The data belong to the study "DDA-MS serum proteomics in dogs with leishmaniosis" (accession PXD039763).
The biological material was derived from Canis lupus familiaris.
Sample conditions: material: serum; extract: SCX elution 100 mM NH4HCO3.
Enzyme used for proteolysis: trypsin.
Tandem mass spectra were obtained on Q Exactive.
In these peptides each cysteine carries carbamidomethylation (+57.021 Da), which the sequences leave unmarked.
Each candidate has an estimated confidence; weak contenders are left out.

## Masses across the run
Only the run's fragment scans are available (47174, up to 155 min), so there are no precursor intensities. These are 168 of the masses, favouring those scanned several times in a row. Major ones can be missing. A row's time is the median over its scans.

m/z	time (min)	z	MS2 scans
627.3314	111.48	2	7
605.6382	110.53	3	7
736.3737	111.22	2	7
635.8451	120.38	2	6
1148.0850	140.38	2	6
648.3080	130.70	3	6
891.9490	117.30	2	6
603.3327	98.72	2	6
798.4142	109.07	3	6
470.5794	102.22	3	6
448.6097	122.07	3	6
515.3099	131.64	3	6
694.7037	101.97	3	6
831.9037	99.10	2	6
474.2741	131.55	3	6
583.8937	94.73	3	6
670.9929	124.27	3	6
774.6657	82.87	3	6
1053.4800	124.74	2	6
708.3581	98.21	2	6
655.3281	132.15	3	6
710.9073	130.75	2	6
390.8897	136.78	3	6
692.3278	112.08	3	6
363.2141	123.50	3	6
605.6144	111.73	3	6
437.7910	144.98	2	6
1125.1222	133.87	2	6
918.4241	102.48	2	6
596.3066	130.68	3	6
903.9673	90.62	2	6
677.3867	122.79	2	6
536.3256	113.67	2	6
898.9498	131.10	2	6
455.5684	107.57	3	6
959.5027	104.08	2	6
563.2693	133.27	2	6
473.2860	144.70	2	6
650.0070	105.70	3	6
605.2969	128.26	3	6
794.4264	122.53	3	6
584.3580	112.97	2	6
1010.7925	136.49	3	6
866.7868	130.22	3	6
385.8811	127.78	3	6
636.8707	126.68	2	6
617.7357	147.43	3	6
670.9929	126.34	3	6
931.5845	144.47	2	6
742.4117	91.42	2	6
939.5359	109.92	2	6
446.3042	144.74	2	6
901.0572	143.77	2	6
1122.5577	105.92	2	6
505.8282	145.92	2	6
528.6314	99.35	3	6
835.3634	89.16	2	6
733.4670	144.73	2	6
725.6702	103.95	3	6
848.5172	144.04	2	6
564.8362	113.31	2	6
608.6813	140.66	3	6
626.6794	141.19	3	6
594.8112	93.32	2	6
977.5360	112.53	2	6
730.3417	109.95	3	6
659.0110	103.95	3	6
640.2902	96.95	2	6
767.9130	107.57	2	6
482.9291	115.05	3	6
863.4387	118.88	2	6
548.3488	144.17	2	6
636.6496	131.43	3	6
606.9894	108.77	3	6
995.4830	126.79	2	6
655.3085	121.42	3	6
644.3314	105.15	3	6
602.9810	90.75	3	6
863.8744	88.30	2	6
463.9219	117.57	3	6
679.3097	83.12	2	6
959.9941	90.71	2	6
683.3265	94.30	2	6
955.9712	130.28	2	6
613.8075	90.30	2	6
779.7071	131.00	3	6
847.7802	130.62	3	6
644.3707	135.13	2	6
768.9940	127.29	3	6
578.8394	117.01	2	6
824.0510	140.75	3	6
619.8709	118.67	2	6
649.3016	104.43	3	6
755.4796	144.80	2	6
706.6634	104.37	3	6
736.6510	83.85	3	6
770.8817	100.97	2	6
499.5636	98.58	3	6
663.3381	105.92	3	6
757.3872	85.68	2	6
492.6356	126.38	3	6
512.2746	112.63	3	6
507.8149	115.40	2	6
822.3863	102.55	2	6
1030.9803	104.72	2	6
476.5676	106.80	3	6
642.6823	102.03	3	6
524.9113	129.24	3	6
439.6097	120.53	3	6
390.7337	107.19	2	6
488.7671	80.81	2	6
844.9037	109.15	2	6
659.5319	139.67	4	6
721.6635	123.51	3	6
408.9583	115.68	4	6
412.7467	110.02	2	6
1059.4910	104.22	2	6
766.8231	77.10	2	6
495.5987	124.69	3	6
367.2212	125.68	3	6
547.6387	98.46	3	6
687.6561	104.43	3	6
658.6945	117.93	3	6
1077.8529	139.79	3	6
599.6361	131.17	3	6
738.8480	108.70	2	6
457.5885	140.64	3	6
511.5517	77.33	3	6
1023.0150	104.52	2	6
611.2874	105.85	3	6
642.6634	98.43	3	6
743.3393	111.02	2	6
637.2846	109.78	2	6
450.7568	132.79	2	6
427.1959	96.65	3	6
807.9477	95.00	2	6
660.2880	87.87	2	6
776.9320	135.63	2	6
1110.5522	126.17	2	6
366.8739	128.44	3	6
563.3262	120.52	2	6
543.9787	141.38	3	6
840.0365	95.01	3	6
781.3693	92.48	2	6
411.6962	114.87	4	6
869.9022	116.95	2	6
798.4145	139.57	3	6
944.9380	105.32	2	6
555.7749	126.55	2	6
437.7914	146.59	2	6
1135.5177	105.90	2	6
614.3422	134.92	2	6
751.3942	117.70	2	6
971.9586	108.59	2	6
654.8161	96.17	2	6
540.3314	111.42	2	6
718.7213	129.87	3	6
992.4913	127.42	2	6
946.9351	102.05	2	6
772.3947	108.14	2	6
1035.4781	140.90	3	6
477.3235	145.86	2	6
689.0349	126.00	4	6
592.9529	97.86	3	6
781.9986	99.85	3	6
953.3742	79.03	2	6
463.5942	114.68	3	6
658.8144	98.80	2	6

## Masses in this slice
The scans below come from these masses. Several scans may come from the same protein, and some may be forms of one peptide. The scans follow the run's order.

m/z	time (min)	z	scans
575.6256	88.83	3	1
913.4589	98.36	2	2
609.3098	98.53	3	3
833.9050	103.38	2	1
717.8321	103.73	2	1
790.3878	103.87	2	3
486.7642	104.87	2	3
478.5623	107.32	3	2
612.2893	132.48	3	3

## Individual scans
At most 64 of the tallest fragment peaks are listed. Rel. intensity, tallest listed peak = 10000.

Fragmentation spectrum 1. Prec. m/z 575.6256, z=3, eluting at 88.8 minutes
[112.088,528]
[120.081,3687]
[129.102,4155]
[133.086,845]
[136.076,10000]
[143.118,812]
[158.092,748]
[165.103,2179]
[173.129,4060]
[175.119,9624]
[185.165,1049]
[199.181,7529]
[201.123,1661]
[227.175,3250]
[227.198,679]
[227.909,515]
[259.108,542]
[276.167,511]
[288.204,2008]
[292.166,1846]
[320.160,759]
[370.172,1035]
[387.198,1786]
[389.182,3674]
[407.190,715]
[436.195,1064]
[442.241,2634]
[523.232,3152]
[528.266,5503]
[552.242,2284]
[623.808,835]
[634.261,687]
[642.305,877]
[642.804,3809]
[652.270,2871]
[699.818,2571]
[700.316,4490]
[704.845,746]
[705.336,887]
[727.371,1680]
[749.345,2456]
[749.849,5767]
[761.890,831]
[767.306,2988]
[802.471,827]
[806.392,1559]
Ions assigned:
y1 +R: 175.119
y3 +PD: 387.198
y7: 727.371
y8²⁺ +R: 442.241
y13²⁺: 749.849
y14²⁺ +I: 806.392
b2 +II: 227.175
y1-NH3: 158.092
y3-NH3: 370.172
a2: 199.181
imm. R-NH3: 112.088
imm. Y: 136.076
Top candidate: IIYYDSSRPSGVPDR
Match probability: 90%
Protein: Ig-like domain-containing protein (A0A8P0TBQ1)

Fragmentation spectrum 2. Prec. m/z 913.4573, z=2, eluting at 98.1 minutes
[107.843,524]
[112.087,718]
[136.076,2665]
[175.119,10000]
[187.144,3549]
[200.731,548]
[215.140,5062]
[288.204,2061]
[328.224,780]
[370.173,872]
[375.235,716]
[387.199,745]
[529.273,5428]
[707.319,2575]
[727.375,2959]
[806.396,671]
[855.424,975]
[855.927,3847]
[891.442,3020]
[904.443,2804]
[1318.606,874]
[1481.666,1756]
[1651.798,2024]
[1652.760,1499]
Compared with scan 1, the neutral mass is about 101.05 Da heavier. Recurring here: scan 1's y1, y3, y7 and y14²⁺. Shifted by that mass: scan 1's b2 to 328.224 (b3 here).
Ions assigned:
y1 +R: 175.119
y3 +PD: 387.199
y7: 727.375
y10²⁺ +SSR: 529.273
y14²⁺: 806.396
b2 +TI: 215.140
b3 +I: 328.224
b15: 1651.798
y3-NH3: 370.173
y12-NH3: 1318.606
y13-NH3: 1481.666
a2: 187.144
imm. R-NH3: 112.087
imm. Y: 136.076
Top candidate: TIIYYDSSRPSGVPDR
Match probability: 90%
Protein: Ig-like domain-containing protein (A0A8P0TBQ1)

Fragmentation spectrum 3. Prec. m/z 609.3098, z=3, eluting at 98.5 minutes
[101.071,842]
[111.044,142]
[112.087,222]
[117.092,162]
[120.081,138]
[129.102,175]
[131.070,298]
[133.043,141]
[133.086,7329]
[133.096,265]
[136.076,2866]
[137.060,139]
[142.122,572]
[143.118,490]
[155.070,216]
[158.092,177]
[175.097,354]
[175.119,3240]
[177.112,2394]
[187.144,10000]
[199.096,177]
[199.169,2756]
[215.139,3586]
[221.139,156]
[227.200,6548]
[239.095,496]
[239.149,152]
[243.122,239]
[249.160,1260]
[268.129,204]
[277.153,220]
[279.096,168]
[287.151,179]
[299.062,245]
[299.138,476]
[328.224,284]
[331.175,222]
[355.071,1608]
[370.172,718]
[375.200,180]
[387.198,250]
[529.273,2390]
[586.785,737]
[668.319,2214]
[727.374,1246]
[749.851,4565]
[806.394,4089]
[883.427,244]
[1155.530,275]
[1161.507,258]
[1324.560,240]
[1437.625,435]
The same neutral mass as scan 2, at another charge and at about the same time. The peaks in common include that scan's b2, b3, y1, y3, y7, y10²⁺ and y14²⁺.
Ions assigned:
y1 +R: 175.119
y3 +PD: 387.198
y7: 727.374
y10²⁺ +SSR: 529.273
y11²⁺ +D: 586.785
y12²⁺ +Y: 668.319
y13²⁺ +Y: 749.851
y14²⁺ +I: 806.394
b2 +TI: 215.139
b3 +I: 328.224
y1-NH3: 158.092
y3-NH3: 370.172
y11-NH3: 1155.530
a2: 187.144
internal IY-CO: 249.160
internal IY: 277.153
internal YD: 279.096
internal SSR: 331.175
imm. R-NH3: 112.087
imm. Y: 136.076
Top candidate: TIIYYDSSRPSGVPDR
Match probability: 99%
Protein: Ig-like domain-containing protein (A0A8P0TBQ1)

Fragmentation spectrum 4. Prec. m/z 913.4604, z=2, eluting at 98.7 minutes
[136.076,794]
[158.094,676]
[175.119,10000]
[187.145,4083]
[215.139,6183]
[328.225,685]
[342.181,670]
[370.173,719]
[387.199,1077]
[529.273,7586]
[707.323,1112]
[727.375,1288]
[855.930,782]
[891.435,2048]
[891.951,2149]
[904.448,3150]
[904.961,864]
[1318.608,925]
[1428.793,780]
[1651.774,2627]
Same neutral mass as scan 3, at another charge and at about the same time. The peaks in common include scan 3's b2, b3, y1, y3, y7 and y10²⁺.
Ions assigned:
y1 +R: 175.119
y3 +PD: 387.199
y7: 727.375
y10²⁺ +SSR: 529.273
b2 +TI: 215.139
b3 +I: 328.225
y1-NH3: 158.094
y3-NH3: 370.173
y12-NH3: 1318.608
a2: 187.145
parent-H2O²⁺: 904.448
imm. Y: 136.076
Top candidate: TIIYYDSSRPSGVPDR
Match probability: 90%
Protein: Ig-like domain-containing protein (A0A8P0TBQ1)

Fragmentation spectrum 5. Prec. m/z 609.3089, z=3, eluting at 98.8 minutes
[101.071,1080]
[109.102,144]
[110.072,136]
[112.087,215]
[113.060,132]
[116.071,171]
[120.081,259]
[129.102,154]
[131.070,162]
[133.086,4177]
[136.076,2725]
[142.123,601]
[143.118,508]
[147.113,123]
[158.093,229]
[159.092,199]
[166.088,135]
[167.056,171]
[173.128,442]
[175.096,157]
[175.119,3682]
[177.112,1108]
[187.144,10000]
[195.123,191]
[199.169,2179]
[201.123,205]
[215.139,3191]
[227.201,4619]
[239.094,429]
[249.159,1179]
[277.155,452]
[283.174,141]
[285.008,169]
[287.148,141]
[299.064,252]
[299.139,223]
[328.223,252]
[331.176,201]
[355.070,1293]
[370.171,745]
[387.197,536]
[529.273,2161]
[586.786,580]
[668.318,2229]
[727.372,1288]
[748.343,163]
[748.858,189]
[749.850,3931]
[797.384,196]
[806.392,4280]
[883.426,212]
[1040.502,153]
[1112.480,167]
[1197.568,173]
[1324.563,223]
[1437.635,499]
The same neutral mass as scan 4, in a different charge state and at about the same time. Shared peaks include scan 4's b2, b3, y1, y3, y7 and y10²⁺.
Ions assigned:
y1 +R: 175.119
y3 +PD: 387.197
y7: 727.372
y10²⁺ +SSR: 529.273
y11²⁺ +D: 586.786
y12²⁺ +Y: 668.318
y13²⁺ +Y: 749.850
y14²⁺ +I: 806.392
b2 +TI: 215.139
b3 +I: 328.223
y1-NH3: 158.093
y3-NH3: 370.171
y14-H2O²⁺: 797.384
a2: 187.144
internal IY-CO: 249.159
internal IY: 277.155
imm. R-NH3: 112.087
imm. Y: 136.076
Top candidate: TIIYYDSSRPSGVPDR
Match probability: 99%
Protein: Ig-like domain-containing protein (A0A8P0TBQ1)

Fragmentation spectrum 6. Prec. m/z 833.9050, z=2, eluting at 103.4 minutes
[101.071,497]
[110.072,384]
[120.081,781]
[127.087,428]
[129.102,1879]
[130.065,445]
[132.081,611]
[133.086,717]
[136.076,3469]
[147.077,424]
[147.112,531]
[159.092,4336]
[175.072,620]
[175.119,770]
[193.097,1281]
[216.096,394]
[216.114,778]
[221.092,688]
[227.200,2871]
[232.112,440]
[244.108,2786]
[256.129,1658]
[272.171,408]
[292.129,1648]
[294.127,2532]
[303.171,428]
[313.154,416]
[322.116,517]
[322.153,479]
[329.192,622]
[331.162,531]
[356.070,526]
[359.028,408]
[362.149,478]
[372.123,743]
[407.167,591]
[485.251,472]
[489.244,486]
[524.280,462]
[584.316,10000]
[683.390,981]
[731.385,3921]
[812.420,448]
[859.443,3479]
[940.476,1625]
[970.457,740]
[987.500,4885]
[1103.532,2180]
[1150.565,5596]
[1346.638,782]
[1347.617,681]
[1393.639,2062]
Ions assigned:
y1 +R: 175.119
y2 +P: 272.171
y3 +G: 329.192
y6 +PGT: 584.316
y7 +F: 731.385
y8 +Q: 859.443
y9 +Q: 987.500
y10 +Y: 1150.565
b2 +SS: 175.072
b4 +VG: 331.162
y9-H2O²⁺: 485.251
b3-H2O: 256.129
b4-H2O: 313.154
a2: 147.077
internal GTG: 216.096
internal GW-CO: 216.114
internal GW: 244.108
internal YQ: 292.129
imm. Q: 101.071
imm. F: 120.081
imm. Y: 136.076
imm. W: 159.092
Top candidate: SSVGWYQQFPGTGPR
Match probability: 99%
Protein: Ig-like domain-containing protein (A0A8P0TBQ1)

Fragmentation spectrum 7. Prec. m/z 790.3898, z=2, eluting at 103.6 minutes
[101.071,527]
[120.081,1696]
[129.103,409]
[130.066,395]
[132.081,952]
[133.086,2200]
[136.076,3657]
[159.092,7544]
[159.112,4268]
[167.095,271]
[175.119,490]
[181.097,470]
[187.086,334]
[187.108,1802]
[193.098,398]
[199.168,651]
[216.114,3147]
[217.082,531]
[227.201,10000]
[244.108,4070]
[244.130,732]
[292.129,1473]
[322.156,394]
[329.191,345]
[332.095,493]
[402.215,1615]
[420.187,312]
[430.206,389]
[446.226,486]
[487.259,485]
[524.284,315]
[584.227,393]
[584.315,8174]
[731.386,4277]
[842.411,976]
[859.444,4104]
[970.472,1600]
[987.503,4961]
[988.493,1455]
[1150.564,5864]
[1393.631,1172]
Against scan 6, this peptide measures about 87.03 Da lighter. Recurring here: that scan's y1, y3, y6, y7, y8, y9 and y10. Moved by the same mass: that scan's b4 to 244.130 (b3 here).
Ions assigned:
y1 +R: 175.119
y3 +GP: 329.191
y5 +GT: 487.259
y6 +P: 584.315
y7 +F: 731.386
y8 +Q: 859.444
y9 +Q: 987.503
y10 +Y: 1150.564
b2 +SV: 187.108
b3 +G: 244.130
b4 +W: 430.206
y8-NH3: 842.411
y9-NH3: 970.472
a2: 159.112
a4: 402.215
internal GW-CO: 216.114
internal GW: 244.108
internal YQ: 292.129
internal YQQ: 420.187
imm. Q: 101.071
imm. F: 120.081
imm. Y: 136.076
imm. W: 159.092
Top candidate: SVGWYQQFPGTGPR
Match probability: 99%
Protein: Ig-like domain-containing protein (A0A8P0TBQ1)

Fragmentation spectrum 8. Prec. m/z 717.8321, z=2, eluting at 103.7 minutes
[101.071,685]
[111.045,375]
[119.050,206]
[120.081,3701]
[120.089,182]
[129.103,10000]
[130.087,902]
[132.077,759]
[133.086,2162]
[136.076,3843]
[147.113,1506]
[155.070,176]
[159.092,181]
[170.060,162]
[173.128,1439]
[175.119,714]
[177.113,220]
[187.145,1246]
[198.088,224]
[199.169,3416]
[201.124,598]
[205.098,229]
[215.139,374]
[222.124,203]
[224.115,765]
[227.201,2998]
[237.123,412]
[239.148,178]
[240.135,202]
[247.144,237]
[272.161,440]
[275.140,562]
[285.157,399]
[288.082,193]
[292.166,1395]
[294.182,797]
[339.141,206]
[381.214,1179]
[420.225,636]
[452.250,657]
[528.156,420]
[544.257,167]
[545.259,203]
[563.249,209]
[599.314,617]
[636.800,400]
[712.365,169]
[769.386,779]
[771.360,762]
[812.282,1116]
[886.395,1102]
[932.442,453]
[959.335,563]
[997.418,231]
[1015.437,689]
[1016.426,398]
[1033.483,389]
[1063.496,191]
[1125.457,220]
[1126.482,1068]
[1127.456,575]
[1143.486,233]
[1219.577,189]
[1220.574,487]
Ions assigned:
y1 +K: 147.113
y2 +F: 294.182
y3 +S: 381.214
y4 +A: 452.250
y5 +F: 599.314
y7 +GD: 771.360
y8 +N(+0.98): 886.395
y9 +E: 1015.437
b2 +YK: 292.166
b3 +Q: 420.225
y1-H2O: 129.103
y1-NH3: 130.087
y9-H2O: 997.418
y10-H2O²⁺: 563.249
b2-NH3: 275.140
internal N(+0.98)GD: 288.082
imm. Q: 101.071
imm. F: 120.081
imm. Y: 136.076
Top candidate: YKQEN(+0.98)GDFASFK
Match probability: 98%
Protein: Histidine-rich glycoprotein (FETUB, A0A8C0NY37)

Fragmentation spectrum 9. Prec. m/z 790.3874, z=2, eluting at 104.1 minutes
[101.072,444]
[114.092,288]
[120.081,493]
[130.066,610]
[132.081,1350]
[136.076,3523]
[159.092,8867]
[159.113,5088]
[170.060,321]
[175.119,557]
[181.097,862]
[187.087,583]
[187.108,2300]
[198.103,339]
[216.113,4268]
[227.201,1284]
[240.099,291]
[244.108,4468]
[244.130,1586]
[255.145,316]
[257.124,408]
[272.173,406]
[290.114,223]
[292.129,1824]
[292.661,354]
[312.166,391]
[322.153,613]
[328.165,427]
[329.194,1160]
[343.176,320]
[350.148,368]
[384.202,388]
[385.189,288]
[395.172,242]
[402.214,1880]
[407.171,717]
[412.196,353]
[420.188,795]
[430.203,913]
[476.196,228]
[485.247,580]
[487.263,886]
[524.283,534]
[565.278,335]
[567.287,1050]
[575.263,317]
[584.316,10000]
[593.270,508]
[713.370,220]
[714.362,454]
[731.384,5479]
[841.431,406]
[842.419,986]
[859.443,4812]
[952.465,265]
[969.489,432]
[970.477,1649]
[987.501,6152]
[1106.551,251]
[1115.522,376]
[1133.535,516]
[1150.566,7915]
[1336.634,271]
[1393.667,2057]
The same precursor as scan 7. Shared peaks include that scan's y1, y3, y5, y6, y7, y8, y9 and y10.
Ions assigned:
y1 +R: 175.119
y2 +P: 272.173
y3 +G: 329.194
y5 +GT: 487.263
y6 +P: 584.316
y7 +F: 731.384
y8 +Q: 859.443
y9 +Q: 987.501
y10 +Y: 1150.566
y11 +W: 1336.634
y12 +G: 1393.667
b2 +SV: 187.108
b3 +G: 244.130
b5 +WY: 593.270
y2-NH3: 255.145
y3-NH3: 312.166
y6-NH3: 567.287
y7-H2O: 713.370
y7-NH3: 714.362
y8-H2O: 841.431
y8-NH3: 842.419
y9-H2O: 969.489
y9-NH3: 970.477
y9-H2O²⁺: 485.247
y10-NH3: 1133.535
b4-H2O: 412.196
b5-H2O: 575.263
a2: 159.113
a5: 565.278
internal GW-CO: 216.113
internal GW: 244.108
internal QQ: 257.124
internal YQ: 292.129
internal WY-CO: 322.153
internal VGW: 343.176
internal WY: 350.148
internal GWY: 407.171
internal YQQ: 420.188
imm. Q: 101.072
imm. F: 120.081
imm. Y: 136.076
imm. W: 159.092
Top candidate: SVGWYQQFPGTGPR
Match probability: 99%
Protein: Ig-like domain-containing protein (A0A8P0TBQ1)

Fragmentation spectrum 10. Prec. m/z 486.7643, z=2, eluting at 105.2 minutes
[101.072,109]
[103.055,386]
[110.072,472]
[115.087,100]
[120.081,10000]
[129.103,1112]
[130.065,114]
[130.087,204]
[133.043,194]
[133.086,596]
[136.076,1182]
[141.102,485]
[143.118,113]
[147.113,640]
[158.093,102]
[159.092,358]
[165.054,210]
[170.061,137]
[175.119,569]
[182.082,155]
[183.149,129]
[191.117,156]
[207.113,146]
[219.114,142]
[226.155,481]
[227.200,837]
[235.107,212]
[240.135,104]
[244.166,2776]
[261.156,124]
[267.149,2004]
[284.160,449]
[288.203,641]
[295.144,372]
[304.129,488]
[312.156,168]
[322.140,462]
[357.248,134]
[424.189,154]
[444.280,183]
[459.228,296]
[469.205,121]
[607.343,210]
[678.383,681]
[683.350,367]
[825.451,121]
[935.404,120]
Ions assigned:
y1 +K: 147.113
y2 +P: 244.166
y3 +L: 357.248
y4 +S: 444.280
y5 +Y: 607.343
y6 +A: 678.383
y7 +F: 825.451
b2 +FF: 295.144
y1-H2O: 129.103
y1-NH3: 130.087
y2-H2O: 226.155
a2: 267.149
internal FA-CO: 191.117
internal AY-CO: 207.113
internal FA: 219.114
internal AY: 235.107
internal AYS-H2O: 304.129
internal AYS: 322.140
internal FAYS: 469.205
imm. F: 120.081
imm. Y: 136.076
Top candidate: FFAYSLPK
Match probability: 99%
Protein: Histidine-rich glycoprotein (FETUB, A0A8C0NY37)

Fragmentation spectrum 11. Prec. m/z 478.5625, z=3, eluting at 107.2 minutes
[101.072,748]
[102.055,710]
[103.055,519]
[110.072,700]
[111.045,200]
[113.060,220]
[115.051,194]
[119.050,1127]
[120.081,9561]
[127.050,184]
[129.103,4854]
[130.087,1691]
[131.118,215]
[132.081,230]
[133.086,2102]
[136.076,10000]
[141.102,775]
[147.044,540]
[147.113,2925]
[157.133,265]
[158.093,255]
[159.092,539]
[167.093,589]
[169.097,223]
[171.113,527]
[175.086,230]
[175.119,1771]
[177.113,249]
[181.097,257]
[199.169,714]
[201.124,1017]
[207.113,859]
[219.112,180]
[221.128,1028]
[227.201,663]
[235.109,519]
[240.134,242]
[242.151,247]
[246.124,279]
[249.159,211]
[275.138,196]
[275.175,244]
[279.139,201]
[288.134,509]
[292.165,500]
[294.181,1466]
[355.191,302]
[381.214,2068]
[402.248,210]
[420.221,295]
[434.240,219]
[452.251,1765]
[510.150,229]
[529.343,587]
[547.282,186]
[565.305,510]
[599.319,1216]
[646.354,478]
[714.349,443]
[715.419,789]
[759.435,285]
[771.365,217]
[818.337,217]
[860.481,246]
Against scan 8, this peptide measures about 0.98 Da lighter. The peaks in common include scan 8's b2, b3, y1, y2, y3, y4, y5 and y7.
Ions assigned:
y1 +K: 147.113
y2 +F: 294.181
y3 +S: 381.214
y4 +A: 452.251
y5 +F: 599.319
y6 +D: 714.349
y7 +G: 771.365
b2 +YK: 292.165
b3 +Q: 420.221
b4²⁺ +E: 275.138
y1-H2O: 129.103
y1-NH3: 130.087
y4-H2O: 434.240
b7-NH3: 818.337
internal SF-CO: 207.113
internal FA: 219.112
internal SF: 235.109
imm. Q: 101.072
imm. E: 102.055
imm. F: 120.081
imm. Y: 136.076
Top candidate: YKQENGDFASFK
Match probability: 99%
Protein: Histidine-rich glycoprotein (FETUB, A0A8C0NY37)

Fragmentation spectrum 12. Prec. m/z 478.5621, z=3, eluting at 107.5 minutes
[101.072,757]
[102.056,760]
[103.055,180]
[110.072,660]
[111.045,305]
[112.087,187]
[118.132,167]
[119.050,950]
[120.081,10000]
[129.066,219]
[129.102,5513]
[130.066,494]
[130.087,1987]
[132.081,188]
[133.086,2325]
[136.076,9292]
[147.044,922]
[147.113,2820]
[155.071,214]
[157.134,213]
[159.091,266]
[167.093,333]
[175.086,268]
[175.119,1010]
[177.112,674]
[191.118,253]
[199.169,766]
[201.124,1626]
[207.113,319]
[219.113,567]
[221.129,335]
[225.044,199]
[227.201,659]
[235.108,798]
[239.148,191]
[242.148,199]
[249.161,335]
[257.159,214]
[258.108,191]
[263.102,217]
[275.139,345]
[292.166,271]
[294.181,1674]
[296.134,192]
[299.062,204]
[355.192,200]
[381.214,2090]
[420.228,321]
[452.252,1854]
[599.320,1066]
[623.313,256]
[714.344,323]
Same precursor as scan 11 and at about the same time. Shared peaks include scan 11's b3, b4²⁺, y1, y2, y3, y4, y5 and y6.
Ions assigned:
y1 +K: 147.113
y2 +F: 294.181
y3 +S: 381.214
y4 +A: 452.252
y5 +F: 599.320
y6 +D: 714.344
b2 +YK: 292.166
b3 +Q: 420.228
b4²⁺ +E: 275.139
y1-H2O: 129.102
y1-NH3: 130.087
internal FA-CO: 191.118
internal SF-CO: 207.113
internal FA: 219.113
internal SF: 235.108
internal KQ: 257.159
internal QE: 258.108
internal DF: 263.102
imm. Q: 101.072
imm. E: 102.056
imm. F: 120.081
imm. Y: 136.076
Top candidate: YKQENGDFASFK
Match probability: 99%
Protein: Histidine-rich glycoprotein (FETUB, A0A8C0NY37)

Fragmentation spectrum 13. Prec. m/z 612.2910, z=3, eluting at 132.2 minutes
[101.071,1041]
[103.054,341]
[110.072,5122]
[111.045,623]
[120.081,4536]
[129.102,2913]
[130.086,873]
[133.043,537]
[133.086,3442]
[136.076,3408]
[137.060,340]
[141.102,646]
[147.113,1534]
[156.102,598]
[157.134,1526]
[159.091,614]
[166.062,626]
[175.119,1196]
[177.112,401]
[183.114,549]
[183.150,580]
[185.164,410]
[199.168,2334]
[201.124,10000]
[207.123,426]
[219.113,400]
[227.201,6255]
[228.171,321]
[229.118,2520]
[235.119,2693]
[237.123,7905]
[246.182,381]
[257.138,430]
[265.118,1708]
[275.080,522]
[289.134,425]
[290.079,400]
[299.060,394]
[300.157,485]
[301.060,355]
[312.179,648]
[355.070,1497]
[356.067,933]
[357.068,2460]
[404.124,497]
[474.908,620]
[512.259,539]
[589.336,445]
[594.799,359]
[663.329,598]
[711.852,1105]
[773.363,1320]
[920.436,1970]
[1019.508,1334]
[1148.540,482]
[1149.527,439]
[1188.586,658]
Ions assigned:
y1 +R: 175.119
y2 +H: 312.179
y4 +AE: 512.259
y6 +NF: 773.363
y7 +F: 920.436
y8 +V: 1019.508
y9 +E: 1148.540
b2 +DI: 229.118
b3 +A: 300.157
a2: 201.124
internal NCE: 404.124
imm. H: 110.072
imm. F: 120.081
imm. C(cam): 133.043
Top candidate: DIAINCEVFNFAEHR
Match probability: 99%
Protein: Histidine-rich glycoprotein (FETUB, A0A8C0NY37)

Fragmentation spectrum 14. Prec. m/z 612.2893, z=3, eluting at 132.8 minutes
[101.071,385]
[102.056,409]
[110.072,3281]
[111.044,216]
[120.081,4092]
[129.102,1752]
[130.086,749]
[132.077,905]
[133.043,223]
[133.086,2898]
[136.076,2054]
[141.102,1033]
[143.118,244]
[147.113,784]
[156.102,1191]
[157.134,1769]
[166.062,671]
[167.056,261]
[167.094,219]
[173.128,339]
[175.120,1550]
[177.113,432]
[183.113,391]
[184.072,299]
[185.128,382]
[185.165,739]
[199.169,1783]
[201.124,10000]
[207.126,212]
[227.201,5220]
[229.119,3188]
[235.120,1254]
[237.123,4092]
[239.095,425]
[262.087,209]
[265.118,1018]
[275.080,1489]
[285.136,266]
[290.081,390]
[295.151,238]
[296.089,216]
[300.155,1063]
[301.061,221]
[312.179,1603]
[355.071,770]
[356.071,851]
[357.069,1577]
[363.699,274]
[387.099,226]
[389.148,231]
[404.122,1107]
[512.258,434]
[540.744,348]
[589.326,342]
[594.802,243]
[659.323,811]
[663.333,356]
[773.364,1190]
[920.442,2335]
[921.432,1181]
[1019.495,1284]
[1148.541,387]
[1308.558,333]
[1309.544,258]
Same precursor as scan 13. Shared peaks include scan 13's b3, y1, y2, y4, y6, y7, y8 and y9.
Ions assigned:
y1 +R: 175.120
y2 +H: 312.179
y4 +AE: 512.258
y5 +F: 659.323
y6 +N: 773.364
y7 +F: 920.442
y8 +V: 1019.495
y9 +E: 1148.541
y10 +C: 1308.558
b2 +DI: 229.119
b3 +A: 300.155
y2-NH3: 295.151
a2: 201.124
internal IA-CO: 157.134
internal IA: 185.128
internal CE-CO: 262.087
internal NC: 275.080
internal CE: 290.081
internal CEV: 389.148
internal NCE: 404.122
imm. E: 102.056
imm. H: 110.072
imm. F: 120.081
imm. C(cam): 133.043
Top candidate: DIAINCEVFNFAEHR
Match probability: 99%
Protein: Histidine-rich glycoprotein (FETUB, A0A8C0NY37)

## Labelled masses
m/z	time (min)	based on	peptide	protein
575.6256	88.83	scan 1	IIYYDSSRPSGVPDR	Ig-like domain-containing protein (A0A8P0TBQ1)
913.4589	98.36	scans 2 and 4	TIIYYDSSRPSGVPDR	Ig-like domain-containing protein (A0A8P0TBQ1)
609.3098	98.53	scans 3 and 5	TIIYYDSSRPSGVPDR	Ig-like domain-containing protein (A0A8P0TBQ1)
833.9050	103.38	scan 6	SSVGWYQQFPGTGPR	Ig-like domain-containing protein (A0A8P0TBQ1)
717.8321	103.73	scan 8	YKQEN(+0.98)GDFASFK	FETUB
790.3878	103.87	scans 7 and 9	SVGWYQQFPGTGPR	Ig-like domain-containing protein (A0A8P0TBQ1)
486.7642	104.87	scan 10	FFAYSLPK	FETUB
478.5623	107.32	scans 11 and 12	YKQENGDFASFK	FETUB
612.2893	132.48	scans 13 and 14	DIAINCEVFNFAEHR	FETUB

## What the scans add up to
- Scans 1, 2, 3, 4, 5, 6, 7 and 9: 4 peptides of Ig-like domain-containing protein (A0A8P0TBQ1). These scans cover residues 33-63 of its 107 residues.
- Scans 8, 10, 11, 12, 13 and 14: 3 peptides of Histidine-rich glycoprotein (FETUB, A0A8C0NY37). These scans cover residues 335-346, 407-421 and 663-670 of its 670 residues.